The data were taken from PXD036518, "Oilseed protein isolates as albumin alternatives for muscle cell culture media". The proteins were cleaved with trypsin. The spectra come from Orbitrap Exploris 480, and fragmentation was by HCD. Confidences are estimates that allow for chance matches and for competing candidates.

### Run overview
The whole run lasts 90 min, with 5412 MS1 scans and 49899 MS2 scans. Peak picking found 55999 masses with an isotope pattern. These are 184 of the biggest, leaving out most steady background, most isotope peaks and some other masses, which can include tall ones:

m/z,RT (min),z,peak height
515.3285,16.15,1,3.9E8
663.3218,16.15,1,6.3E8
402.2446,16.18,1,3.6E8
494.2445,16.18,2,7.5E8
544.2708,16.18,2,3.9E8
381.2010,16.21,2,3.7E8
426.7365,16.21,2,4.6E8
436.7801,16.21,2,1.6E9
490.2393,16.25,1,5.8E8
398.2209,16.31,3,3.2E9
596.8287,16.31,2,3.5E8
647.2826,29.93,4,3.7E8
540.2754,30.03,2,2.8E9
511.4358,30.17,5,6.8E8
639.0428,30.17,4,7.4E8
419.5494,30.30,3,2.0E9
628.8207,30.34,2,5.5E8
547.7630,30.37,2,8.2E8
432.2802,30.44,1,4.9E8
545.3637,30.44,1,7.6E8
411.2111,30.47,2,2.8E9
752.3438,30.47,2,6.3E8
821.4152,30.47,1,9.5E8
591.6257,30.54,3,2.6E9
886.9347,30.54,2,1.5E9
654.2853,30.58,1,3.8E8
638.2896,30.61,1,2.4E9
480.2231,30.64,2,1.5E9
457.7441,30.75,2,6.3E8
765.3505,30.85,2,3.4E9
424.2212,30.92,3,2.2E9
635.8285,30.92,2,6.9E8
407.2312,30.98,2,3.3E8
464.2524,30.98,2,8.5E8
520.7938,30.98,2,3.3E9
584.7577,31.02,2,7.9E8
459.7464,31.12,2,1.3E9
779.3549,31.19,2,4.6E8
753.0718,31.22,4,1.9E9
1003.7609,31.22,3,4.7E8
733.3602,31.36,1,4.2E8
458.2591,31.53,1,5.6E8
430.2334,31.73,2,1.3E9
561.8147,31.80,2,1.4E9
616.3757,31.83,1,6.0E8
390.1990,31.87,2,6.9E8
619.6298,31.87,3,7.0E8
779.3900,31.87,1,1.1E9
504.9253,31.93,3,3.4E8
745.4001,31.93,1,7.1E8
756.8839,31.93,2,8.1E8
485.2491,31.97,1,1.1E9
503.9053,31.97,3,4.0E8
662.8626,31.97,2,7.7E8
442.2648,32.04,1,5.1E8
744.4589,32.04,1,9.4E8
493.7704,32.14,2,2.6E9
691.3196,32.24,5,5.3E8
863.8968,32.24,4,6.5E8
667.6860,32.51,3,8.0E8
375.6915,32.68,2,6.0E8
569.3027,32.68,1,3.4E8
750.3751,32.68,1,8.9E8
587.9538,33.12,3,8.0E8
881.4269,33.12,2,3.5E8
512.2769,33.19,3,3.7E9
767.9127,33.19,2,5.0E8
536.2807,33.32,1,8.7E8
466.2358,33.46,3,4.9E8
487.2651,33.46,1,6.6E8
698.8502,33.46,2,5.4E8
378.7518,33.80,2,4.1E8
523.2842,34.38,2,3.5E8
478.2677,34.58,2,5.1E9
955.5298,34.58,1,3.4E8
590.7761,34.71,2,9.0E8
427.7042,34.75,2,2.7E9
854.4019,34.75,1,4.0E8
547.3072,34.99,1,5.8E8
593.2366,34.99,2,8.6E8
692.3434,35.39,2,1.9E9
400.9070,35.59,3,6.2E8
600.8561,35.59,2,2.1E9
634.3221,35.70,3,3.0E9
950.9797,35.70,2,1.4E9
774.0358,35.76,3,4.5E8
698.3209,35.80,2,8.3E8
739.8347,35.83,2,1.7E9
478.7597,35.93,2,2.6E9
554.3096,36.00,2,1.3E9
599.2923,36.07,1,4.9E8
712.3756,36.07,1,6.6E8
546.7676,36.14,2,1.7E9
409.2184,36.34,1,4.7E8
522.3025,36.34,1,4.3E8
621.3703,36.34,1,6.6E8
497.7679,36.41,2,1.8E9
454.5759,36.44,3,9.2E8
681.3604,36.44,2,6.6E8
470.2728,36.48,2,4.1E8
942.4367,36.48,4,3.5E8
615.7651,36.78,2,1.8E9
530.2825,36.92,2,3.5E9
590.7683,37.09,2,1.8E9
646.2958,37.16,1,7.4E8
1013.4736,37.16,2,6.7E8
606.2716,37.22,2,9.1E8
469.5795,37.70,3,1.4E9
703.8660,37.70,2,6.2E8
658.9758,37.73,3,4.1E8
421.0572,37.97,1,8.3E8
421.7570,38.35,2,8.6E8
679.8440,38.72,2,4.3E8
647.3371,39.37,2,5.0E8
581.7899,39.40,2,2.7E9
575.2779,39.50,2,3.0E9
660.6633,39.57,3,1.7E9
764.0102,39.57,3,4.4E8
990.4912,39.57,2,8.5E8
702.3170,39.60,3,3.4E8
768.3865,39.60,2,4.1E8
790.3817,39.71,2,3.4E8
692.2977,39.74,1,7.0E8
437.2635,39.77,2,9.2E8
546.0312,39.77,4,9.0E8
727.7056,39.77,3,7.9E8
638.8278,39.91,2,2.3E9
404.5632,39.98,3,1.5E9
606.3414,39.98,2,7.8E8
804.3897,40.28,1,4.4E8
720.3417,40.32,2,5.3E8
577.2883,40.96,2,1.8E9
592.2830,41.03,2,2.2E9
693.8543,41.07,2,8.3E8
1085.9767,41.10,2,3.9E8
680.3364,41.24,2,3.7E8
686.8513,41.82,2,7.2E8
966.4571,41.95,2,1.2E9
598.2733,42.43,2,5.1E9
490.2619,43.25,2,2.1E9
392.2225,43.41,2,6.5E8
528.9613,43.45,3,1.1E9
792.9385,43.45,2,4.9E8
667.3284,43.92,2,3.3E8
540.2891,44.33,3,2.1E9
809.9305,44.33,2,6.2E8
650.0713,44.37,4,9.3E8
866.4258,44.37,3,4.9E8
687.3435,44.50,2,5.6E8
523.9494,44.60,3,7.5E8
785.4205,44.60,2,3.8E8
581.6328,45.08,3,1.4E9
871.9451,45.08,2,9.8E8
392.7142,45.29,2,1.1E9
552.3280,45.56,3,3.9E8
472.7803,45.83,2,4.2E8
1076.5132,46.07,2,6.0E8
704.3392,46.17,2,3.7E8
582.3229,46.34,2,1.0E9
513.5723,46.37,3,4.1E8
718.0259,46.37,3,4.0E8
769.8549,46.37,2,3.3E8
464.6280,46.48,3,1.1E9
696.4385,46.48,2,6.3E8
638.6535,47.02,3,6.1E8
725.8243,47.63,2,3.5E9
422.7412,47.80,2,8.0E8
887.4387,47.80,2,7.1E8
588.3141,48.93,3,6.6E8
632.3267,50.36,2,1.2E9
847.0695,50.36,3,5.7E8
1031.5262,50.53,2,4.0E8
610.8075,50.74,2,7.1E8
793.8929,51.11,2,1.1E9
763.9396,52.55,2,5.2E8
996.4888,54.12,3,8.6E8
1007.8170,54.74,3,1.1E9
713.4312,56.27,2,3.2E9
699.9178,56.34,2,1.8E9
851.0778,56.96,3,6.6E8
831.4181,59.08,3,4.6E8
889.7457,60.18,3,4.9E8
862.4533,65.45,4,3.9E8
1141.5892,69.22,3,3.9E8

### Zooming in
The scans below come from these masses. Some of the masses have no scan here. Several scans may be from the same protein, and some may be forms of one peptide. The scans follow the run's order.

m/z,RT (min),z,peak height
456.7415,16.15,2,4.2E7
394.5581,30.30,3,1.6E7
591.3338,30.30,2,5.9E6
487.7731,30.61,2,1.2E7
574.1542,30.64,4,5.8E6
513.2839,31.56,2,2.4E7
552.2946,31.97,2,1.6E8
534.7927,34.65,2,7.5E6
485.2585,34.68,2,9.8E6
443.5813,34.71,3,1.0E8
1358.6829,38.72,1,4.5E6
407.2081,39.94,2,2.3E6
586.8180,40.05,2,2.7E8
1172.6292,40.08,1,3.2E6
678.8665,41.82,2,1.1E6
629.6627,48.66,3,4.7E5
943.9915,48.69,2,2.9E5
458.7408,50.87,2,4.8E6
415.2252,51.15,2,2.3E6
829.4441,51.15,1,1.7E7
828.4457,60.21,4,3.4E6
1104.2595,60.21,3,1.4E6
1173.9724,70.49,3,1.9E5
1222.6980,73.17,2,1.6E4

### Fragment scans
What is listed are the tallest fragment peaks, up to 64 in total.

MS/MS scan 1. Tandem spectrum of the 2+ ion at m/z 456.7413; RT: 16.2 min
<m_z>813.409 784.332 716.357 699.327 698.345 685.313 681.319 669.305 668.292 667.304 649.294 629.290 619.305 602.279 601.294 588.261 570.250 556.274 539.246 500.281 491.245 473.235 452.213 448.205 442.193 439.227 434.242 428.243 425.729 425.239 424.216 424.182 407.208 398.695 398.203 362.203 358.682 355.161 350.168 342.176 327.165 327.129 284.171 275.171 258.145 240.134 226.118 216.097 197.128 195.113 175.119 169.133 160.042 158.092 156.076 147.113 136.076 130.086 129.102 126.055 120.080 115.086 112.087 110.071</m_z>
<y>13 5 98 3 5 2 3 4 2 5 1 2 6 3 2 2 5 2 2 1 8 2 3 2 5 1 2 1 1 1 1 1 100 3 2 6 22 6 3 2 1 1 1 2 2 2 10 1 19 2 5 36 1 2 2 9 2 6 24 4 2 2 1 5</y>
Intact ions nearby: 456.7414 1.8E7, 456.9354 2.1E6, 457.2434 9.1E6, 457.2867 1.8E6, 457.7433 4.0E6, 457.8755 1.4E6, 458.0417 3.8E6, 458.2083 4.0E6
Assignments: 129.102 = y1-H2O; 130.086 = y1-NH3; 147.113 = y1; 169.133 = a2; 195.113 = internal PP; 197.128 = b2; 216.097 = internal SQ; 226.118 = internal PQ; 258.145 = y2-NH3; 275.171 = y2; 350.168 = y6-NH3^2+; 355.161 = internal PQE; 358.682 = y6^2+; 362.203 = y3; 398.203 = y7-H2O^2+; 398.695 = y7-NH3^2+; 407.208 = y7^2+; 442.193 = internal PQES; 452.213 = internal PPQE; 473.235 = y4-H2O; 491.245 = y4; 539.246 = internal PPQES; 570.250 = internal PQESQ; 601.294 = y5-H2O; 602.279 = y5-NH3; 619.305 = y5; 667.304 = internal PPQESQ; 698.345 = y6-H2O; 699.327 = y6-NH3; 716.357 = y6; 813.409 = y7
Top hit: VPPQESQK
Confidence: 99%
Runners-up: none in contention
Source protein: Glycinin G1 (GY1, P04776)

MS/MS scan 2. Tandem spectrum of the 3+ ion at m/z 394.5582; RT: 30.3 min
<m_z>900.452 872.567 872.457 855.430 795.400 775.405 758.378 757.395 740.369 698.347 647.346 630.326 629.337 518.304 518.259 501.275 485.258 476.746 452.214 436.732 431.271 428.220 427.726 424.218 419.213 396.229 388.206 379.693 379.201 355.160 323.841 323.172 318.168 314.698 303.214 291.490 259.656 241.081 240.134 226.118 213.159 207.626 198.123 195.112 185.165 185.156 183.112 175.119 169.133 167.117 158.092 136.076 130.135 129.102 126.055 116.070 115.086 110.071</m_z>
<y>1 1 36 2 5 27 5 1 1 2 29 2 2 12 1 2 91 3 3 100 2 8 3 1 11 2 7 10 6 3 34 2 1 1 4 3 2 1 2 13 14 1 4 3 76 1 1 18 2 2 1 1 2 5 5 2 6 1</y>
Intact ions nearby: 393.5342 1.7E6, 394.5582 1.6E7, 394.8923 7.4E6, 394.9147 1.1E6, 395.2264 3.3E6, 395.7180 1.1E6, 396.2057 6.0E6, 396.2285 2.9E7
Assignments: 158.092 = y1-NH3; 167.117 = internal PP-CO; 175.119 = y1; 185.165 = a2; 195.112 = internal PP; 198.123 = internal PQ-CO; 207.626 = y3-NH3^2+; 213.159 = b2; 226.118 = internal PQ; 259.656 = y4^2+; 291.490 = y7^3+; 303.214 = y2; 323.172 = internal PPQ; 323.841 = y8^3+; 355.160 = internal PQE; 379.201 = y6-H2O^2+; 379.693 = y6-NH3^2+; 388.206 = y6^2+; 427.726 = y7-H2O^2+; 428.220 = y7-NH3^2+; 431.271 = y3; 436.732 = y7^2+; 452.214 = internal PPQE; 476.746 = y8-NH3^2+; 485.258 = y8^2+; 501.275 = y4-NH3; 518.304 = y4; 629.337 = y5-H2O; 630.326 = y5-NH3; 647.346 = y5; 698.347 = internal PQESQK; 757.395 = y6-H2O; 758.378 = y6-NH3; 775.405 = y6; 855.430 = y7-NH3; 872.457 = y7
Top hit: LVPPQESQKR
Confidence: 99%
Runners-up: none in contention
Source protein: Glycinin G1 (GY1, P04776)

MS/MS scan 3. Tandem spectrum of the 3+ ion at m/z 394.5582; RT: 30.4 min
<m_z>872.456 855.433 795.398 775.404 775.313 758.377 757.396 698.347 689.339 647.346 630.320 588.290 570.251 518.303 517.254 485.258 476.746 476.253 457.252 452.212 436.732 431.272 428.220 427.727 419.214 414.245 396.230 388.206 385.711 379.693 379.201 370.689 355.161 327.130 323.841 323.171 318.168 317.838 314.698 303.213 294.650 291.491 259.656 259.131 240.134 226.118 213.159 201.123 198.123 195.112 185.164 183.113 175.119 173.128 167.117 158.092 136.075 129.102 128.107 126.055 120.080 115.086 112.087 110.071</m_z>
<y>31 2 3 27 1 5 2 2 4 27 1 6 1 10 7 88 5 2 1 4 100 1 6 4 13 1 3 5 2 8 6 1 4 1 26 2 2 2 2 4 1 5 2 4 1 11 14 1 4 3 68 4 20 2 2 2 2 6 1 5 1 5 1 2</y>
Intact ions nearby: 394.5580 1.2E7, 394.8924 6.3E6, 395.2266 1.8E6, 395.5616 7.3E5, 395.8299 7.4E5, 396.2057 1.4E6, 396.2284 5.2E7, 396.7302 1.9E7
Same precursor as scan 2 and at about the same time. Shared peaks include scan 2's y5, y6, y6^2+, y7, y7^2+, y7^3+, y8^2+ and y8^3+.
Assignments: 112.087 = Imm-R-NH3; 158.092 = y1-NH3; 167.117 = internal PP-CO; 175.119 = y1; 185.164 = a2; 195.112 = internal PP; 198.123 = internal PQ-CO; 213.159 = b2; 226.118 = internal PQ; 259.656 = y4^2+; 291.491 = y7^3+; 303.213 = y2; 323.171 = internal PPQ; 323.841 = y8^3+; 355.161 = internal PQE; 379.201 = y6-H2O^2+; 379.693 = y6-NH3^2+; 388.206 = y6^2+; 414.245 = y3-NH3; 427.727 = y7-H2O^2+; 428.220 = y7-NH3^2+; 431.272 = y3; 436.732 = y7^2+; 452.212 = internal PPQE; 476.253 = y8-H2O^2+; 476.746 = y8-NH3^2+; 485.258 = y8^2+; 518.303 = y4; 570.251 = internal PQESQ; 630.320 = y5-NH3; 647.346 = y5; 698.347 = internal PQESQK; 757.396 = y6-H2O; 758.377 = y6-NH3; 775.404 = y6; 855.433 = y7-NH3; 872.456 = y7
Top hit: LVPPQESQKR
Confidence: 99%
Runners-up: none in contention
Source protein: Glycinin G1 (GY1, P04776)

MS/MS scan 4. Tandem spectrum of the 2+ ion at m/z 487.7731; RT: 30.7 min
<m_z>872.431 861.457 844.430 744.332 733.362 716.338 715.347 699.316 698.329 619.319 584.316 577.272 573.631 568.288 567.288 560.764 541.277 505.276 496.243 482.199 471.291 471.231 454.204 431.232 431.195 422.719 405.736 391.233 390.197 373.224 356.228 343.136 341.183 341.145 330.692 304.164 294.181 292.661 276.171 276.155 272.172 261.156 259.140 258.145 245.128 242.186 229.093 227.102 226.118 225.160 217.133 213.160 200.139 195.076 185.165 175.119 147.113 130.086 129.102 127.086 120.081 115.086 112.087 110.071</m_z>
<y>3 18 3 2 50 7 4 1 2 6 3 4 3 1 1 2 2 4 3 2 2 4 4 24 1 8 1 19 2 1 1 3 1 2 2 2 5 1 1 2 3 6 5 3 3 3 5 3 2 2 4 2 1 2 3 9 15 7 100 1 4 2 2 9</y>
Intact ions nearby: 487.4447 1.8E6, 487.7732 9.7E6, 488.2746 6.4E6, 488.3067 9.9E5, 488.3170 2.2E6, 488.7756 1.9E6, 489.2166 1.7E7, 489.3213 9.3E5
Assignments: 120.081 = Imm-F; 129.102 = y1-H2O; 130.086 = y1-NH3; 147.113 = y1; 217.133 = internal PF-CO; 225.160 = b2-NH3; 229.093 = internal NN; 242.186 = b2; 245.128 = internal PF; 276.171 = y2-H2O; 292.661 = b5^2+; 294.181 = y2; 343.136 = internal NNN; 356.228 = b3; 373.224 = y3-H2O; 391.233 = y3; 422.719 = y7-NH3^2+; 431.232 = y7^2+; 471.231 = internal KNNN; 505.276 = y4; 567.288 = b5-NH3; 584.316 = b5; 619.319 = y5; 716.338 = y6-NH3; 733.362 = y6; 844.430 = y7-NH3; 861.457 = y7
Top hit: IKNNNPFK
Confidence: 99%
Runners-up: none in contention
Source protein: Glycinin G1 (GY1, P04776)

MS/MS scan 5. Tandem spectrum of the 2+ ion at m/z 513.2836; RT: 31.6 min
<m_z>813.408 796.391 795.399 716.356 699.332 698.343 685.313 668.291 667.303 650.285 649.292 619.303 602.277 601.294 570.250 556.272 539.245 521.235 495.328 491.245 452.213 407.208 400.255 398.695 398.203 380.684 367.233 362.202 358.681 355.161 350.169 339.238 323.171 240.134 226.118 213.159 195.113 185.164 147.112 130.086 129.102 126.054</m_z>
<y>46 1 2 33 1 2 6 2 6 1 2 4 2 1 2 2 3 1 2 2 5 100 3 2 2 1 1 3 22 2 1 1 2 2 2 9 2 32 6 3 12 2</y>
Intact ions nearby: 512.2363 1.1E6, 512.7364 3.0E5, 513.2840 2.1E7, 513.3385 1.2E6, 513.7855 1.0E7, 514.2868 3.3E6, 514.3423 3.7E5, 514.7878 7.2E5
Relative to scan 1, the neutral mass is about 113.08 Da heavier. Shared peaks include that scan's y1, y3, y4, y5, y6, y6^2+, y7 and y7^2+.
Assignments: 129.102 = y1-H2O; 130.086 = y1-NH3; 147.112 = y1; 185.164 = a2; 195.113 = internal PP; 213.159 = b2; 226.118 = internal PQ; 323.171 = internal PPQ; 350.169 = y6-NH3^2+; 355.161 = internal PQE; 358.681 = y6^2+; 362.202 = y3; 398.203 = y7-H2O^2+; 398.695 = y7-NH3^2+; 407.208 = y7^2+; 452.213 = internal PPQE; 491.245 = y4; 539.245 = internal PPQES; 570.250 = internal PQESQ; 601.294 = y5-H2O; 602.277 = y5-NH3; 619.303 = y5; 667.303 = internal PPQESQ; 698.343 = y6-H2O; 699.332 = y6-NH3; 716.356 = y6; 795.399 = y7-H2O; 813.408 = y7
Top hit: LVPPQESQK
Confidence: 99%
Runners-up: none in contention
Source protein: Glycinin G1 (GY1, P04776)

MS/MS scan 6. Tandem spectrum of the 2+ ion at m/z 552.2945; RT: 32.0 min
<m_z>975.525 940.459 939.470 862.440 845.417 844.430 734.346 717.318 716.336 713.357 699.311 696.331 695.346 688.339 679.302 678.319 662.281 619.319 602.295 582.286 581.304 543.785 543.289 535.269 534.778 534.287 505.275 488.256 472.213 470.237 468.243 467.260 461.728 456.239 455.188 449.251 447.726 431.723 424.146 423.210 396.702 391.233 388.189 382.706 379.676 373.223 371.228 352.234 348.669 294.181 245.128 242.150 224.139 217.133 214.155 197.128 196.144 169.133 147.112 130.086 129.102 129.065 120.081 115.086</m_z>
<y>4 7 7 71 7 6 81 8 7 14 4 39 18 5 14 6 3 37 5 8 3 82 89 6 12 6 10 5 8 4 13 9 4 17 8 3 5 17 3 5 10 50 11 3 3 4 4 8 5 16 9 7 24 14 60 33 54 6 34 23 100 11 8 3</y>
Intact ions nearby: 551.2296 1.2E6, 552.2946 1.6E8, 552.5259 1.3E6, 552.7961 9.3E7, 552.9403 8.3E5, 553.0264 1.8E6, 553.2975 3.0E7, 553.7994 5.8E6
Against scan 4, this peptide measures about 129.04 Da heavier. Shared peaks include scan 4's y1, y2, y3, y4 and y5. Shifted by that mass: scan 4's b5 to 713.357 (b6 here).
Assignments: 120.081 = Imm-F; 129.102 = y1-H2O; 130.086 = y1-NH3; 147.112 = y1; 214.155 = a2; 217.133 = internal PF-CO; 224.139 = b2-H2O; 242.150 = b2; 245.128 = internal PF; 294.181 = y2; 348.669 = b6-NH3^2+; 352.234 = b3-H2O; 373.223 = y3-H2O; 391.233 = y3; 396.702 = b7-H2O^2+; 423.210 = y7-NH3^2+; 431.723 = y7^2+; 467.260 = b4-H2O; 468.243 = b4-NH3; 470.237 = b8-H2O^2+; 472.213 = internal KN[Deamidated]NN; 505.275 = y4; 543.289 = precursor-H2O^2+; 543.785 = precursor-NH3^2+; 581.304 = b5-H2O; 582.286 = b5-NH3; 602.295 = y5-NH3; 619.319 = y5; 695.346 = b6-H2O; 696.331 = b6-NH3; 713.357 = b6; 717.318 = y6-NH3; 734.346 = y6; 845.417 = y7-NH3; 862.440 = y7; 939.470 = b8-H2O; 940.459 = b8-NH3; 975.525 = y8
Top hit: QIKN[Deamidated]NNPFK
Confidence: 99%
Runners-up: none in contention
Source protein: Glycinin G1 (GY1, P04776)

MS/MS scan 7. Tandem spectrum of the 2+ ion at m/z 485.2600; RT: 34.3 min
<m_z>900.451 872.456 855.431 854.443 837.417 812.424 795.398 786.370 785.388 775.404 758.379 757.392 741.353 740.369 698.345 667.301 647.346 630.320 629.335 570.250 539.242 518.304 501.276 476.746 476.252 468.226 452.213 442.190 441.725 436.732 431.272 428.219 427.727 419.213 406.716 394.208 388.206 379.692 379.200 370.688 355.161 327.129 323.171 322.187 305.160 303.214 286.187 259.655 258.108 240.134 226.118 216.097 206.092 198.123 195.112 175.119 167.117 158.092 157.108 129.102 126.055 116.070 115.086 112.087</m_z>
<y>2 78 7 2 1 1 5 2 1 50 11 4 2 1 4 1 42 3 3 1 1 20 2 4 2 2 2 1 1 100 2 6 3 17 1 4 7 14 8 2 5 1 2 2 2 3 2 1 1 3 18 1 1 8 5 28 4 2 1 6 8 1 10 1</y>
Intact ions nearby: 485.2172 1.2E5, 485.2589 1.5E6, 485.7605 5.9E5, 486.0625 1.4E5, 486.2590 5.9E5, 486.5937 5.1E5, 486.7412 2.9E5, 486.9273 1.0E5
Compared with scan 2, this peptide measures about 212.15 Da lighter. The peaks in common include scan 2's y3, y4, y4^2+, y5, y6, y6^2+, y7 and y7^2+.
Assignments: 112.087 = Imm-R-NH3; 157.108 = y1-H2O; 158.092 = y1-NH3; 167.117 = a2; 175.119 = y1; 195.112 = b2; 198.123 = internal PQ-CO; 216.097 = internal SQ; 226.118 = internal PQ; 258.108 = internal QE; 259.655 = y4^2+; 286.187 = y2-NH3; 303.214 = y2; 305.160 = b3-H2O; 323.171 = b3; 355.161 = internal PQE; 379.200 = y6-H2O^2+; 379.692 = y6-NH3^2+; 388.206 = y6^2+; 427.727 = y7-H2O^2+; 428.219 = y7-NH3^2+; 431.272 = y3; 436.732 = y7^2+; 442.190 = internal PQES; 452.213 = b4; 476.252 = precursor-H2O^2+; 476.746 = precursor-NH3^2+; 501.276 = y4-NH3; 518.304 = y4; 539.242 = b5; 570.250 = internal PQESQ; 629.335 = y5-H2O; 630.320 = y5-NH3; 647.346 = y5; 667.301 = b6; 698.345 = internal PQESQK; 757.392 = y6-H2O; 758.379 = y6-NH3; 775.404 = y6; 795.398 = b7; 854.443 = y7-H2O; 855.431 = y7-NH3; 872.456 = y7
Top hit: PPQESQKR
Confidence: 99%
Runners-up: none in contention
Source protein: Glycinin G1 (GY1, P04776)

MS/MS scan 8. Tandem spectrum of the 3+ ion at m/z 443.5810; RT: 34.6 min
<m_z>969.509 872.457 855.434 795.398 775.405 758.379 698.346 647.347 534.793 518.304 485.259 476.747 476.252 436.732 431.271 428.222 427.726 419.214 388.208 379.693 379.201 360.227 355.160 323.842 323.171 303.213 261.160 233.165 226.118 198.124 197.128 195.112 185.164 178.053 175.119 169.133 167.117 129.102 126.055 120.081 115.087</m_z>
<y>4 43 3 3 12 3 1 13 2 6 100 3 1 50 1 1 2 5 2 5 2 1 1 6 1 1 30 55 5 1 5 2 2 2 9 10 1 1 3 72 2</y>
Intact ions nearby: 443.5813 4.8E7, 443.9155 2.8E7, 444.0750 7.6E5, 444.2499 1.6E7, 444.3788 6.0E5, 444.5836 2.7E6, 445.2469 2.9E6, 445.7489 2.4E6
Relative to scan 2, this peptide measures about 147.07 Da heavier. The peaks in common include scan 2's y4, y5, y6, y6^2+, y7, y7^2+, y8^2+ and y8^3+. Moved by the same mass: that scan's b2 to 360.227 (b3 here).
Assignments: 120.081 = Imm-F; 167.117 = internal PP-CO; 169.133 = internal VP-CO; 175.119 = y1; 195.112 = internal PP; 197.128 = internal VP; 198.124 = internal PQ-CO; 226.118 = internal PQ; 233.165 = a2; 261.160 = b2; 303.213 = y2; 323.171 = internal PPQ; 323.842 = y8^3+; 355.160 = internal PQE; 360.227 = b3; 379.201 = y6-H2O^2+; 379.693 = y6-NH3^2+; 388.208 = y6^2+; 427.726 = y7-H2O^2+; 428.222 = y7-NH3^2+; 431.271 = y3; 436.732 = y7^2+; 476.252 = y8-H2O^2+; 476.747 = y8-NH3^2+; 485.259 = y8^2+; 518.304 = y4; 534.793 = y9^2+; 647.347 = y5; 698.346 = internal PQESQK; 758.379 = y6-NH3; 775.405 = y6; 855.434 = y7-NH3; 872.457 = y7; 969.509 = y8
Top hit: FLVPPQESQKR
Confidence: 99%
Runners-up: none in contention
Source protein: Glycinin G1 (GY1, P04776)

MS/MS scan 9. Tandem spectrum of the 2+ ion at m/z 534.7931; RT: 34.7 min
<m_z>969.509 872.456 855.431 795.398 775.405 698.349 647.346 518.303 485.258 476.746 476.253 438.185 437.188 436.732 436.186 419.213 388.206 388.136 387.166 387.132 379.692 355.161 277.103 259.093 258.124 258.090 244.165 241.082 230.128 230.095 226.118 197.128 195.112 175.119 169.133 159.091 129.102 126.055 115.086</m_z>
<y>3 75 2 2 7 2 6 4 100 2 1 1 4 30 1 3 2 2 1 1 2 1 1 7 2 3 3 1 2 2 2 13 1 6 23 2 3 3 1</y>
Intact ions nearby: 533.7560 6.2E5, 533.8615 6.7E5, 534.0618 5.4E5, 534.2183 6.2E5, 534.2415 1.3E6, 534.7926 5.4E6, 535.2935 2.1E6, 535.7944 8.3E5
Compared with scan 7, the neutral mass is about 99.07 Da heavier. The peaks in common include scan 7's y1, y4, y5, y6, y6^2+, y7 and y7^2+.
Assignments: 169.133 = a2; 175.119 = y1; 195.112 = internal PP; 197.128 = b2; 226.118 = internal PQ; 355.161 = internal PQE; 379.692 = y6-NH3^2+; 388.206 = y6^2+; 436.732 = y7^2+; 476.253 = y8-H2O^2+; 476.746 = y8-NH3^2+; 485.258 = y8^2+; 518.303 = y4; 647.346 = y5; 698.349 = internal PQESQK; 775.405 = y6; 855.431 = y7-NH3; 872.456 = y7; 969.509 = y8
Top hit: VPPQESQKR
Confidence: 99%
Runners-up: none in contention
Source protein: Glycinin G1 (GY1, P04776)

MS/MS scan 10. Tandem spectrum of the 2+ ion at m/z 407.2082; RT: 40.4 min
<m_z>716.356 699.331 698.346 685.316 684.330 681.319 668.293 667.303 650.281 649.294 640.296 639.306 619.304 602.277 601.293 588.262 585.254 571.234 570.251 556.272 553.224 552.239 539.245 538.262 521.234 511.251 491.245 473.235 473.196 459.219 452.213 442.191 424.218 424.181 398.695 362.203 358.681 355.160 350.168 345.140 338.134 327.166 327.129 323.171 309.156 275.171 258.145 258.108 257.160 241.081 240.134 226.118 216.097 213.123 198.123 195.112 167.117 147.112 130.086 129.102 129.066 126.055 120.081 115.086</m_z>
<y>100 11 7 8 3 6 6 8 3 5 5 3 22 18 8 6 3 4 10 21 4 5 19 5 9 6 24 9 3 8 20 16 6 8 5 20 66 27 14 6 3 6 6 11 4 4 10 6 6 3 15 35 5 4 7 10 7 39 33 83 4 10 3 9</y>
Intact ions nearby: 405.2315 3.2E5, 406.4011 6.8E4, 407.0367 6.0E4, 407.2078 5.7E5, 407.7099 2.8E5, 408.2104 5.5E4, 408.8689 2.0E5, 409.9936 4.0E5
Compared with scan 1, this peptide measures about 99.07 Da lighter. Recurring here: that scan's y1, y2, y3, y4, y5, y6 and y6^2+.
Assignments: 129.102 = y1-H2O; 130.086 = y1-NH3; 147.112 = y1; 167.117 = a2; 195.112 = b2; 198.123 = internal PQ-CO; 216.097 = internal SQ; 226.118 = internal PQ; 257.160 = y2-H2O; 258.108 = internal QE; 258.145 = y2-NH3; 275.171 = y2; 323.171 = b3; 327.129 = internal QES-H2O; 345.140 = internal QES; 350.168 = y6-NH3^2+; 355.160 = internal PQE; 358.681 = y6^2+; 362.203 = y3; 398.695 = precursor-NH3^2+; 424.218 = a4; 442.191 = internal PQES; 452.213 = b4; 473.196 = internal QESQ; 473.235 = y4-H2O; 491.245 = y4; 511.251 = a5; 521.234 = b5-H2O; 539.245 = b5; 570.251 = internal PQESQ; 601.293 = y5-H2O; 602.277 = y5-NH3; 619.304 = y5; 639.306 = a6; 649.294 = b6-H2O; 650.281 = b6-NH3; 667.303 = b6; 698.346 = y6-H2O; 699.331 = y6-NH3; 716.356 = y6
Top hit: PPQESQK
Confidence: 99%
Runners-up: none in contention
Source protein: Glycinin G1 (GY1, P04776)

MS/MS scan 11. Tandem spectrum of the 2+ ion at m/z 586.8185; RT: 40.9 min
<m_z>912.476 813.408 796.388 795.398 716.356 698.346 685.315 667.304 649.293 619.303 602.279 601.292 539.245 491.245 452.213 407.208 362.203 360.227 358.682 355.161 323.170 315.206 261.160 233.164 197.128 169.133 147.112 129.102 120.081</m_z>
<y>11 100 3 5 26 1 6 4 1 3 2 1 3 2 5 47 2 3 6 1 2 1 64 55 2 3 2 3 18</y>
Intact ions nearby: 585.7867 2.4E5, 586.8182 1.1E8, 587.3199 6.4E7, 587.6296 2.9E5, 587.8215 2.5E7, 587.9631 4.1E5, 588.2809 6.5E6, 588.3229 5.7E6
Against scan 5, this peptide measures about 147.07 Da heavier. Recurring here: scan 5's y1, y3, y4, y5, y6, y6^2+, y7 and y7^2+. Moved by the same mass: scan 5's b2 to 360.227 (b3 here).
Assignments: 120.081 = Imm-F; 129.102 = y1-H2O; 147.112 = y1; 169.133 = internal VP-CO; 197.128 = internal VP; 233.164 = a2; 261.160 = b2; 323.170 = internal PPQ; 355.161 = internal PQE; 358.682 = y6^2+; 360.227 = b3; 362.203 = y3; 407.208 = y7^2+; 452.213 = internal PPQE; 491.245 = y4; 539.245 = internal PPQES; 601.292 = y5-H2O; 602.279 = y5-NH3; 619.303 = y5; 667.304 = internal PPQESQ; 698.346 = y6-H2O; 716.356 = y6; 795.398 = y7-H2O; 796.388 = y7-NH3; 813.408 = y7; 912.476 = y8
Top hit: FLVPPQESQK
Confidence: 99%
Runners-up: none in contention
Source protein: Glycinin G1 (GY1, P04776)

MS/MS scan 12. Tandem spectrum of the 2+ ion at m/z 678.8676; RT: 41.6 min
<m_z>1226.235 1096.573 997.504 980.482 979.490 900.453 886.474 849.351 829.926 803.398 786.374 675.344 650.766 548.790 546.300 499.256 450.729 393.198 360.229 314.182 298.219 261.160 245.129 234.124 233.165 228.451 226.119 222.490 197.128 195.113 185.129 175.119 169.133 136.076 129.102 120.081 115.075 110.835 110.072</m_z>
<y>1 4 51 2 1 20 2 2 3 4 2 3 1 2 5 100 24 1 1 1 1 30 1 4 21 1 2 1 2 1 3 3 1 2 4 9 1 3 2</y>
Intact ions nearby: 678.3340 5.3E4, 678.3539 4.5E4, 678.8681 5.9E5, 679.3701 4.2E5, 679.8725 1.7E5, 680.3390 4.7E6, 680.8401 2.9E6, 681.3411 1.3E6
Against scan 8, the neutral mass is about 28.00 Da heavier. The peaks in common include that scan's b2, b3 and y1. Moved by the same mass, divided by the ion's charge: that scan's y4 to 546.300, y5 to 675.344, y6 to 803.398, y7 to 900.453, y7^2+ to 450.729.
Assignments: 120.081 = Imm-F; 169.133 = internal VP-CO; 175.119 = y1; 195.113 = internal PP; 197.128 = internal VP; 226.119 = internal PQ; 233.165 = a2; 261.160 = b2; 314.182 = y2-NH3; 360.229 = b3; 393.198 = y6-H2O^2+; 450.729 = y7^2+; 499.256 = y8^2+; 546.300 = y4; 548.790 = y9^2+; 675.344 = y5; 786.374 = y6-NH3; 803.398 = y6; 900.453 = y7; 979.490 = y8-H2O; 980.482 = y8-NH3; 997.504 = y8; 1096.573 = y9
Top hit: FLVPPQESQK[Formyl]R
Confidence: 90%
Runners-up: none in contention
Source protein: Glycinin G1 (GY1, P04776)

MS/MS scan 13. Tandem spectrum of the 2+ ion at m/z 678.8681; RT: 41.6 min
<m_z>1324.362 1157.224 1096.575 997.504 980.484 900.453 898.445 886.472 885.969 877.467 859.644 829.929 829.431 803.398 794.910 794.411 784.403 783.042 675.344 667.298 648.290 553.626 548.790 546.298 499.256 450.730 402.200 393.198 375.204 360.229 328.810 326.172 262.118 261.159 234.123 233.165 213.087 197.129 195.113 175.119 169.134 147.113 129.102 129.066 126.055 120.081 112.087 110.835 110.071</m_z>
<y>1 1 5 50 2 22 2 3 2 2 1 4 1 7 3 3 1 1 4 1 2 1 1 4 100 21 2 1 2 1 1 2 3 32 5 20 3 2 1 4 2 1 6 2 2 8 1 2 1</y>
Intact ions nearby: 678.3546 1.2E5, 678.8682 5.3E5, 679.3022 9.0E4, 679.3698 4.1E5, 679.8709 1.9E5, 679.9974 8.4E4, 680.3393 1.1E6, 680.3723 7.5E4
Same precursor as scan 12 and at about the same time. Recurring here: that scan's y5, y6, y7, y7^2+, y8, y8^2+, y9 and y9^2+.
Assignments: 112.087 = Imm-R-NH3; 120.081 = Imm-F; 169.134 = internal VP-CO; 175.119 = y1; 195.113 = internal PP; 197.129 = internal VP; 233.165 = a2; 261.159 = b2; 360.229 = b3; 393.198 = y6-H2O^2+; 402.200 = y6^2+; 450.730 = y7^2+; 499.256 = y8^2+; 546.298 = y4; 548.790 = y9^2+; 675.344 = y5; 794.411 = b7-NH3; 803.398 = y6; 900.453 = y7; 980.484 = y8-NH3; 997.504 = y8; 1096.575 = y9
Top hit: FLVPPQESQK[Formyl]R
Confidence: 80%
Runners-up: FLVPPQES[Formyl]QKR, probability 10%
Source protein: Glycinin G1 (GY1, P04776)

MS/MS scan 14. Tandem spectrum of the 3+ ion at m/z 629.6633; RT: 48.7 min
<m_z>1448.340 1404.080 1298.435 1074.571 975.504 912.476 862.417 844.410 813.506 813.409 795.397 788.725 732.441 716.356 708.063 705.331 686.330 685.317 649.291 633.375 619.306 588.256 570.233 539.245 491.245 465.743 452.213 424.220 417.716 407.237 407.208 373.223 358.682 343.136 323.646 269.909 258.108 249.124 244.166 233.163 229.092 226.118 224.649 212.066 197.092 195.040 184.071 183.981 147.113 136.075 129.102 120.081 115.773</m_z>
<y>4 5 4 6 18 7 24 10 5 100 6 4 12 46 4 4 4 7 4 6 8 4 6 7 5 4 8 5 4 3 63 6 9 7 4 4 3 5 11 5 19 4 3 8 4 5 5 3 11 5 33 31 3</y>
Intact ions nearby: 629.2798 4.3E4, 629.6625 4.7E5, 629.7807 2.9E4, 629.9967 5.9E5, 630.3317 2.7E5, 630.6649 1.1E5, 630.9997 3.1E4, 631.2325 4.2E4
Against scan 11, this peptide measures about 714.35 Da heavier. Shared peaks include that scan's y1, y4, y5, y6, y6^2+, y7, y7^2+ and y8. Shifted by that mass: scan 11's b2 to 975.504 (b8 here), b3 to 1074.571 (b9 here).
Assignments: 120.081 = Imm-F; 129.102 = y1-H2O; 147.113 = y1; 212.066 = b2-NH3; 226.118 = internal PQ; 229.092 = b2; 258.108 = internal QE; 343.136 = b3; 358.682 = y6^2+; 373.223 = internal PFK; 407.208 = y7^2+; 452.213 = internal PPQE; 491.245 = y4; 539.245 = internal PPQES; 570.233 = b5-NH3; 619.306 = y5; 633.375 = internal PFKFL; 716.356 = y6; 732.441 = internal PFKFLV; 795.397 = y7-H2O; 813.409 = y7; 844.410 = b7-H2O; 862.417 = b7; 912.476 = y8; 975.504 = b8; 1074.571 = b9
Top hit: NNNPFKFLVPPQESQK
Confidence: 99%
Runners-up: none in contention
Source protein: Glycinin G1 (GY1, P04776)

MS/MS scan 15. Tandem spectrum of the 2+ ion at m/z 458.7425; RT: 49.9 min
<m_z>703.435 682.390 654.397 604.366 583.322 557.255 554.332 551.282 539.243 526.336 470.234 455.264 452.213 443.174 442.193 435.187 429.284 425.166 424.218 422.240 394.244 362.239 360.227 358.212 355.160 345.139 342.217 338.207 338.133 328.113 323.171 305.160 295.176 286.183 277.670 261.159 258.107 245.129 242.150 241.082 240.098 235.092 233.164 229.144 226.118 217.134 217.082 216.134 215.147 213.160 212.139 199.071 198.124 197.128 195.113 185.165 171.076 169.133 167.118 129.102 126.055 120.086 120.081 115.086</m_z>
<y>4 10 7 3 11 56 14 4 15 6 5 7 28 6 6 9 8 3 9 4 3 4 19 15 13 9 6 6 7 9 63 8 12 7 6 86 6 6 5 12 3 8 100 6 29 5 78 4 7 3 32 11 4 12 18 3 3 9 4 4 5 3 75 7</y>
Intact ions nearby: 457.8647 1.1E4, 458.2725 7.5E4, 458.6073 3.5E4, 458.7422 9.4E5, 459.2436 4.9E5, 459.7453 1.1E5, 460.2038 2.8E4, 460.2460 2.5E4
Compared with scan 11, this peptide measures about 256.15 Da lighter. The peaks in common include scan 11's b2 and b3. Shifted by that mass: scan 11's y4 to 235.092 (y2 here), y7 to 557.255 (y5 here).
Assignments: 120.081 = Imm-F; 167.118 = internal PP-CO; 169.133 = internal VP-CO; 185.165 = internal LV-CO; 195.113 = internal PP; 197.128 = internal VP; 198.124 = internal PQ-CO; 213.160 = internal LV; 217.082 = y2-H2O; 226.118 = internal PQ; 233.164 = a2; 235.092 = y2; 240.098 = internal QE-H2O; 258.107 = internal QE; 261.159 = b2; 323.171 = internal PPQ; 342.217 = b3-H2O; 345.139 = y3-H2O; 355.160 = internal PQE; 360.227 = b3; 422.240 = internal VPPQ; 442.193 = y4-H2O; 443.174 = y4-NH3; 452.213 = internal PPQE; 526.336 = a5; 539.243 = y5-H2O; 554.332 = b5; 557.255 = y5; 654.397 = a6; 682.390 = b6
Top hit: FLVPPQES
Confidence: 90%
Runners-up: none in contention
Source protein: Glycinin G1 (GY1, P04776) (or a close relative)

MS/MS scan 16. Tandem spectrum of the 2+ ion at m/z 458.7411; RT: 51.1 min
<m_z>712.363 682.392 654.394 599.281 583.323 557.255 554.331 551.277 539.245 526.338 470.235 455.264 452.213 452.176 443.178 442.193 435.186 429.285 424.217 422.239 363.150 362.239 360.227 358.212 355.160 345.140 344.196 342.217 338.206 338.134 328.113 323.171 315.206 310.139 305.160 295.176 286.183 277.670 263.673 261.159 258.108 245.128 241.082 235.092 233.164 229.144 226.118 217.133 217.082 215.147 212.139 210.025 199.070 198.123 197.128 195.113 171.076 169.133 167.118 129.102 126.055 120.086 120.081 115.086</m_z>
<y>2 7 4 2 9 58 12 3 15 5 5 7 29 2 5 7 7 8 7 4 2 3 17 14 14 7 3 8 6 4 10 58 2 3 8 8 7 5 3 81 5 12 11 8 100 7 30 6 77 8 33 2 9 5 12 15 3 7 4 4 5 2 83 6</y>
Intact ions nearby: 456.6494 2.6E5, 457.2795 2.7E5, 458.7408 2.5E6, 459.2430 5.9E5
Same precursor as scan 15. The peaks in common include that scan's b2, b3, b5, b6, y2 and y5.
Assignments: 120.081 = Imm-F; 167.118 = internal PP-CO; 169.133 = internal VP-CO; 195.113 = internal PP; 197.128 = internal VP; 198.123 = internal PQ-CO; 217.082 = y2-H2O; 226.118 = internal PQ; 233.164 = a2; 235.092 = y2; 258.108 = internal QE; 261.159 = b2; 323.171 = internal PPQ; 342.217 = b3-H2O; 345.140 = y3-H2O; 355.160 = internal PQE; 360.227 = b3; 363.150 = y3; 422.239 = internal VPPQ; 442.193 = y4-H2O; 443.178 = y4-NH3; 452.213 = internal PPQE; 526.338 = a5; 539.245 = y5-H2O; 554.331 = b5; 557.255 = y5; 654.394 = a6; 682.392 = b6
Top hit: FLVPPQES
Confidence: 90%
Runners-up: none in contention
Source protein: Glycinin G1 (GY1, P04776) (or a close relative)

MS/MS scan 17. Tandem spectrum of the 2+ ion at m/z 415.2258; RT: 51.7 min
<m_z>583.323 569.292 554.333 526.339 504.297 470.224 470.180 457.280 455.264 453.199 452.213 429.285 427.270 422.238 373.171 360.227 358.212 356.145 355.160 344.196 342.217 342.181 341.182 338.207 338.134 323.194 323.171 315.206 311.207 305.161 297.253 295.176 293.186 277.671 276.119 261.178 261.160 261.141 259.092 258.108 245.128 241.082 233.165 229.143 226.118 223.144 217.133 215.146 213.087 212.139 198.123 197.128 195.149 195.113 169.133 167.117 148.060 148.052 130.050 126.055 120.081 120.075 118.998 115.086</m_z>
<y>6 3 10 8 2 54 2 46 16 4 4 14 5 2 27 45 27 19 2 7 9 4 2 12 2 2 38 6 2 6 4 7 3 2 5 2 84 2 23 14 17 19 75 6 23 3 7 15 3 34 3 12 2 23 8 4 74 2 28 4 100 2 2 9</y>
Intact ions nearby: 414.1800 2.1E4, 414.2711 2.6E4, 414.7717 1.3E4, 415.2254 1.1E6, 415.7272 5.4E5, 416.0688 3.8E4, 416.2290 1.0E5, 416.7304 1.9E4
Compared with scan 16, the neutral mass is about 87.03 Da lighter. Shared peaks include scan 16's b2, b3 and b5. Moved by the same mass: scan 16's y2 to 148.060 (y1 here), y3 to 276.119 (y2 here), y5 to 470.224 (y4 here).
Assignments: 120.081 = Imm-F; 130.050 = y1-H2O; 148.060 = y1; 167.117 = internal PP-CO; 169.133 = internal VP-CO; 195.113 = internal PP; 197.128 = internal VP; 198.123 = internal PQ-CO; 226.118 = internal PQ; 233.165 = a2; 258.108 = y2-H2O; 259.092 = y2-NH3; 261.160 = b2; 276.119 = y2; 323.171 = internal PPQ; 342.217 = b3-H2O; 355.160 = y3-H2O; 356.145 = y3-NH3; 360.227 = b3; 373.171 = y3; 422.238 = internal VPPQ; 429.285 = a4; 452.213 = y4-H2O; 453.199 = y4-NH3; 457.280 = b4; 470.224 = y4; 526.339 = a5; 554.333 = b5; 569.292 = y5
Top hit: FLVPPQE
Confidence: 98%
Runners-up: none in contention
Source protein: Glycinin G1 (GY1, P04776) (or a close relative)

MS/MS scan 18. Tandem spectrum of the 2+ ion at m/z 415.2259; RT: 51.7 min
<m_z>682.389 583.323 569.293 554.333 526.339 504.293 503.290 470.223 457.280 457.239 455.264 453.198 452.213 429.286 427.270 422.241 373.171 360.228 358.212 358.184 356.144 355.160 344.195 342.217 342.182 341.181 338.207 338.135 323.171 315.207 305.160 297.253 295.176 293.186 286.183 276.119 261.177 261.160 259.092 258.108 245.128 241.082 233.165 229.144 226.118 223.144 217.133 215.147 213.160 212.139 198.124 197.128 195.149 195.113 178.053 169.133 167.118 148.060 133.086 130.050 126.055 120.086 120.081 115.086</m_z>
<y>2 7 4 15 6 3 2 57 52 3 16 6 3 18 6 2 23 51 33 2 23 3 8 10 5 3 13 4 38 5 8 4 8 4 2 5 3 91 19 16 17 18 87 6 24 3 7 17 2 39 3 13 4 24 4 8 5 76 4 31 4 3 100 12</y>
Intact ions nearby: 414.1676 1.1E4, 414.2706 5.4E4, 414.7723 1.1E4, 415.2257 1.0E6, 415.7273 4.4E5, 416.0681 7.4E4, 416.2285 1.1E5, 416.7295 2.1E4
The same precursor as scan 17 and at about the same time. Recurring here: that scan's b3, b4, b5, y1, y2, y3, y4 and y5.
Assignments: 120.081 = Imm-F; 130.050 = y1-H2O; 148.060 = y1; 167.118 = internal PP-CO; 169.133 = internal VP-CO; 195.113 = internal PP; 197.128 = internal VP; 198.124 = internal PQ-CO; 213.160 = internal LV; 226.118 = internal PQ; 233.165 = a2; 258.108 = y2-H2O; 259.092 = y2-NH3; 261.160 = b2; 276.119 = y2; 323.171 = internal PPQ; 342.217 = b3-H2O; 355.160 = y3-H2O; 356.144 = y3-NH3; 360.228 = b3; 373.171 = y3; 422.241 = internal VPPQ; 429.286 = a4; 452.213 = y4-H2O; 453.198 = y4-NH3; 457.280 = b4; 470.223 = y4; 526.339 = a5; 554.333 = b5; 569.293 = y5; 682.389 = b6
Top hit: FLVPPQE
Confidence: 98%
Runners-up: none in contention
Source protein: Glycinin G1 (GY1, P04776) (or a close relative)

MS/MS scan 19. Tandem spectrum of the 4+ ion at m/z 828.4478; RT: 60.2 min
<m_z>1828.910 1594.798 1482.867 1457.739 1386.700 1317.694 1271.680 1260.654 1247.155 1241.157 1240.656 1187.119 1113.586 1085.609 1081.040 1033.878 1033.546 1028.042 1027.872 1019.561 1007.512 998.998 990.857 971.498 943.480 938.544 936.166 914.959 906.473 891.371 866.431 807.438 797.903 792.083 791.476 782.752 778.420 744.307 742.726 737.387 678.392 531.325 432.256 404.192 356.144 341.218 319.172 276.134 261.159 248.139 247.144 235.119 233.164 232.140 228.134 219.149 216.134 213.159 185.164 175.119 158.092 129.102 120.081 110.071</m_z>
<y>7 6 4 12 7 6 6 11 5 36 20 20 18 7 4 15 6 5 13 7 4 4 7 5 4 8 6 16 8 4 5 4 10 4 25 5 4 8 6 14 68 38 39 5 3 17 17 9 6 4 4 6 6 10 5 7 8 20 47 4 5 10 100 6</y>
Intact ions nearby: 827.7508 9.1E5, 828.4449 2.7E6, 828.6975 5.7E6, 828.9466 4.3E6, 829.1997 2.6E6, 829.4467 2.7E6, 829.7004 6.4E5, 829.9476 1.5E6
Assignments: 110.071 = Imm-H; 120.081 = Imm-F; 158.092 = y1-NH3; 175.119 = y1; 185.164 = a2; 213.159 = b2; 216.134 = internal SK; 219.149 = internal FV-CO; 228.134 = internal VQ; 232.140 = y2; 233.164 = internal FL-CO; 235.119 = internal PH; 247.144 = internal FV; 248.139 = internal QF-CO; 261.159 = internal FL; 276.134 = internal QF; 319.172 = y3; 341.218 = b3; 404.192 = internal QFQ; 432.256 = y4; 531.325 = y5; 678.392 = y6; 742.726 = b20^3+; 791.476 = y7; 797.903 = y14^2+; 866.431 = y15^2+; 914.959 = y16^2+; 938.544 = y8; 971.498 = y17^2+; 990.857 = y26^3+; 1028.042 = y18^2+; 1033.546 = y27^3+; 1033.878 = y27^3+ iso1; 1085.609 = y9; 1113.586 = b20^2+; 1187.119 = b21^2+; 1240.656 = y22^2+; 1241.157 = y22^2+ iso1; 1260.654 = b22^2+; 1271.680 = y11; 1386.700 = y12; 1457.739 = y13; 1482.867 = b13; 1594.798 = y14; 1828.910 = y16
Top hit: IVQFQSKPNTILLPHHADADFFLFVLSGR
Confidence: 75%
Runners-up: something else, probability 25%

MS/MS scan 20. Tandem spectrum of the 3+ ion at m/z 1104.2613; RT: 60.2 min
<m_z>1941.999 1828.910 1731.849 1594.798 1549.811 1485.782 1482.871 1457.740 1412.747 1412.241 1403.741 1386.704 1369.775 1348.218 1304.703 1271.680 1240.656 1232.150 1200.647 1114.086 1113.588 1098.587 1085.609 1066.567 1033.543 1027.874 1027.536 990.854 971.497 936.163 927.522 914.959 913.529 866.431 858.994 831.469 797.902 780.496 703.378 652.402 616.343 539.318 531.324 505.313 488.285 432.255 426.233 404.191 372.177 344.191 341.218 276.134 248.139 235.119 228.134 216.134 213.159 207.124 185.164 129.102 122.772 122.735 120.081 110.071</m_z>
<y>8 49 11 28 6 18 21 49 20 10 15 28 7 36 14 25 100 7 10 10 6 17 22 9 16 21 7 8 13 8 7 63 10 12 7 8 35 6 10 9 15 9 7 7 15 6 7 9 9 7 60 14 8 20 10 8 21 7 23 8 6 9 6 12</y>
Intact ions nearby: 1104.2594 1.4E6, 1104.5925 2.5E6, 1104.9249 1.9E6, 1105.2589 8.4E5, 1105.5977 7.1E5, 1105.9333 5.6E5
Assignments: 110.071 = Imm-H; 120.081 = Imm-F; 185.164 = a2; 207.124 = internal PH-CO; 213.159 = b2; 216.134 = internal SK; 228.134 = internal VQ; 235.119 = internal PH; 248.139 = internal QF-CO; 276.134 = internal QF; 341.218 = b3; 344.191 = internal QSK; 372.177 = internal PHH; 404.191 = internal QFQ; 426.233 = internal PNTI; 432.255 = y4; 488.285 = b4; 531.324 = y5; 539.318 = internal PNTIL; 616.343 = b5; 652.402 = internal PNTILL; 703.378 = b6; 797.902 = y14^2+; 831.469 = b7; 858.994 = b15^2+; 866.431 = y15^2+; 914.959 = y16^2+; 927.522 = b16^2+; 971.497 = y17^2+; 990.854 = y26^3+; 1033.543 = y27^3+; 1066.567 = y28^3+; 1085.609 = y9; 1098.587 = precursor-NH3^3+; 1113.588 = b20^2+; 1114.086 = b20^2+ iso1; 1200.647 = y10; 1232.150 = y22-NH3^2+; 1240.656 = y22^2+; 1271.680 = y11; 1304.703 = y23^2+; 1348.218 = y24^2+; 1369.775 = b12; 1386.704 = y12; 1403.741 = y25-NH3^2+; 1412.241 = y25^2+; 1412.747 = y25^2+ iso1; 1457.740 = y13; 1482.871 = b13; 1485.782 = y26^2+; 1549.811 = y27^2+; 1594.798 = y14; 1731.849 = y15; 1828.910 = y16; 1941.999 = y17
Top hit: IVQFQSKPNTILLPHHADADFFLFVLSGR
Confidence: 75%
Runners-up: something else, probability 25%

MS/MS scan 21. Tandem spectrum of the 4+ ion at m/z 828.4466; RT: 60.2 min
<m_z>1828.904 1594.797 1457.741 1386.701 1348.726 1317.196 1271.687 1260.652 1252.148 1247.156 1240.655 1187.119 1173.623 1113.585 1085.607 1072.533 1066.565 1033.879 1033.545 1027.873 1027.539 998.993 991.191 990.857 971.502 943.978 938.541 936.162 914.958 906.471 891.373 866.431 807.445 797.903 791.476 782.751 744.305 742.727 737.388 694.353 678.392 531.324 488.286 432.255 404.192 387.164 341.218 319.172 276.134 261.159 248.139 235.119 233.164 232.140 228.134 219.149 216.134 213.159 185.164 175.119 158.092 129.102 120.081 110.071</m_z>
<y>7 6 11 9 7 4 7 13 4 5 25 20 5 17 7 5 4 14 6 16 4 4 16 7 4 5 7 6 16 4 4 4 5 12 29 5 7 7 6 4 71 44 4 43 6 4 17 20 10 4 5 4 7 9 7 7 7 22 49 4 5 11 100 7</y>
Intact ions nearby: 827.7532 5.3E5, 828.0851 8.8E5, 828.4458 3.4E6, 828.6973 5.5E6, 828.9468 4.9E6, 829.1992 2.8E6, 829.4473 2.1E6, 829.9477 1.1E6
Assignments: 110.071 = Imm-H; 120.081 = Imm-F; 158.092 = y1-NH3; 175.119 = y1; 185.164 = a2; 213.159 = b2; 216.134 = internal SK; 228.134 = internal VQ; 232.140 = y2; 233.164 = internal FL-CO; 235.119 = internal PH; 248.139 = internal QF-CO; 261.159 = internal FL; 276.134 = internal QF; 319.172 = y3; 341.218 = b3; 404.192 = internal QFQ; 432.255 = y4; 488.286 = b4; 531.324 = y5; 678.392 = y6; 742.727 = b20^3+; 791.476 = y7; 797.903 = y14^2+; 866.431 = y15^2+; 914.958 = y16^2+; 938.541 = y8; 971.502 = y17^2+; 990.857 = y26^3+; 991.191 = y26^3+ iso1; 1033.545 = y27^3+; 1033.879 = y27^3+ iso1; 1066.565 = y28^3+; 1085.607 = y9; 1113.585 = b20^2+; 1187.119 = b21^2+; 1240.655 = y22^2+; 1252.148 = b22-NH3^2+; 1260.652 = b22^2+; 1271.687 = y11; 1317.196 = b23^2+; 1386.701 = y12; 1457.741 = y13; 1594.797 = y14; 1828.904 = y16
Top hit: IVQFQSKPNTILLPHHADADFFLFVLSGR
Confidence: 75%
Runners-up: something else, probability 25%

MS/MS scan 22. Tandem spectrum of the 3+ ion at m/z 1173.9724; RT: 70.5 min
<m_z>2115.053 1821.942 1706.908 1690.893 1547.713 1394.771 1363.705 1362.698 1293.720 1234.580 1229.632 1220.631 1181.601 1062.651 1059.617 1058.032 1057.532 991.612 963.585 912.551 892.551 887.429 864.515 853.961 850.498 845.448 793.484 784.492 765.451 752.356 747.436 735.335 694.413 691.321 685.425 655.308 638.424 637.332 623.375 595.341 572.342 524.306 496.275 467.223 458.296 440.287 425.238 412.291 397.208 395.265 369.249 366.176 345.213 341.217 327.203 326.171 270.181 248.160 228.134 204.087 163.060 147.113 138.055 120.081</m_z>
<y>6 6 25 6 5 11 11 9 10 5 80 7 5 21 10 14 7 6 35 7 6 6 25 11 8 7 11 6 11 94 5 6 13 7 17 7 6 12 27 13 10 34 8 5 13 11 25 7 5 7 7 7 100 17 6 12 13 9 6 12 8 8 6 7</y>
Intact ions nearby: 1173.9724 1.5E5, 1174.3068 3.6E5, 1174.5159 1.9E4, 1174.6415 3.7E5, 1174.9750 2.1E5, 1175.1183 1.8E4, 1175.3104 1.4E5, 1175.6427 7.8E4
Assignments: 120.081 = Imm-F; 147.113 = y1; 228.134 = internal QV; 248.160 = y2; 270.181 = b3; 326.171 = internal PID; 327.203 = y3-H2O; 341.217 = internal QVL; 345.213 = y3; 366.176 = internal PPGN; 369.249 = b4; 395.265 = internal VVVP; 397.208 = internal APID; 412.291 = a5; 425.238 = internal PIDV; 440.287 = b5; 458.296 = y4; 467.223 = internal PPGNT; 524.306 = internal PIDVV; 572.342 = y5; 623.375 = internal PIDVVV; 685.425 = y6; 747.436 = b8-H2O; 765.451 = b8; 784.492 = y7; 845.448 = y15-NH3^2+; 853.961 = y15^2+; 864.515 = b9; 912.551 = y8; 963.585 = b10; 1059.617 = y9; 1062.651 = b11; 1220.631 = y23-H2O^2+; 1229.632 = y23^2+; 1293.720 = y11; 1394.771 = y12; 1706.908 = y15; 1821.942 = y16
Top hit: VGLVAPIDVVVPPGNTGLDPSQTSFFQVLNIPTK
Confidence: 99%
Runners-up: none in contention
Source protein: Large ribosomal subunit protein uL10 (P50346)

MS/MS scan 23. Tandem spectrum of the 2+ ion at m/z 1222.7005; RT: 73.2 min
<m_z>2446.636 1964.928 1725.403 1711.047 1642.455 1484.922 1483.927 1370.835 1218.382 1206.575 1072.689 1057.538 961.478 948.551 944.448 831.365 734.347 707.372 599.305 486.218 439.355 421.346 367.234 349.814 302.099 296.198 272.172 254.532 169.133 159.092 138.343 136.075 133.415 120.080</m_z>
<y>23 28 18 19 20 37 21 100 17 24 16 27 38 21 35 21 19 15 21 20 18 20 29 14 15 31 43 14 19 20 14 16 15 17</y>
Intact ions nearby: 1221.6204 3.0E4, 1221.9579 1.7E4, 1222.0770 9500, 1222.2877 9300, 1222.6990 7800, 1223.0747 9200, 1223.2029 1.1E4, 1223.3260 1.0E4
Assignments: 120.080 = Imm-F; 136.075 = Imm-Y; 734.347 = b7; 831.365 = b8-NH3; 944.448 = b9-NH3; 948.551 = y9; 961.478 = b9; 1057.538 = b10-NH3; 1370.835 = y13; 1483.927 = y14; 1484.922 = y14 iso1; 1711.047 = y16
Top hit: TGNNAYLNLIPLLVGNVGLIFTK
Confidence: 60%
Runners-up: something else, probability 40%
Source protein: Large ribosomal subunit protein uL10 (P50346), if the peptide is right

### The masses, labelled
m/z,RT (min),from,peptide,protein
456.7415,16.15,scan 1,VPPQESQK,GY1
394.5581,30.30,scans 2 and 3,LVPPQESQKR,GY1
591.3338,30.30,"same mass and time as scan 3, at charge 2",LVPPQESQKR,GY1
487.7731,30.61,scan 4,IKNNNPFK,GY1
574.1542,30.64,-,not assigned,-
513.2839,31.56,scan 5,LVPPQESQK,GY1
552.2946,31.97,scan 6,QIKN[Deamidated]NNPFK,GY1
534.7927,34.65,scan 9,VPPQESQKR,GY1
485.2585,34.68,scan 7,PPQESQKR,GY1
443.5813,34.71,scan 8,FLVPPQESQKR,GY1
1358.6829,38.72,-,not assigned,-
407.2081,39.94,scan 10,PPQESQK,GY1
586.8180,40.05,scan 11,FLVPPQESQK,GY1
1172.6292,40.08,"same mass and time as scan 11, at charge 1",FLVPPQESQK,GY1
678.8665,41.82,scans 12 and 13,FLVPPQESQK[Formyl]R,GY1
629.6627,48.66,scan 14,NNNPFKFLVPPQESQK,GY1
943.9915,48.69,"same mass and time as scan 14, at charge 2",NNNPFKFLVPPQESQK,GY1
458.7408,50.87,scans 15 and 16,FLVPPQES,GY1 (or a close relative)
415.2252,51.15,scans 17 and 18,FLVPPQE,GY1 (or a close relative)
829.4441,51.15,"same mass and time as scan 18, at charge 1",FLVPPQE,GY1 (or a close relative)
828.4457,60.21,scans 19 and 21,IVQFQSKPNTILLPHHADADFFLFVLSGR (uncertain),-
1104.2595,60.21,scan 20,IVQFQSKPNTILLPHHADADFFLFVLSGR (uncertain),-
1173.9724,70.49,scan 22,VGLVAPIDVVVPPGNTGLDPSQTSFFQVLNIPTK,Large ribosomal subunit protein uL10 (P50346)
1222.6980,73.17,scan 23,TGNNAYLNLIPLLVGNVGLIFTK (uncertain),"Large ribosomal subunit protein uL10 (P50346), if the peptide is right"

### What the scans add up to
- Scans 1, 2, 3, 4, 5, 6, 7, 8, 9, 10, 11, 12, 13, 14, 15, 16, 17 and 18: 13 peptides of Glycinin G1 (GY1, P04776). These scans cover residues 473-492 of its 495 residues. 2 of the peptides could also come from a close relative.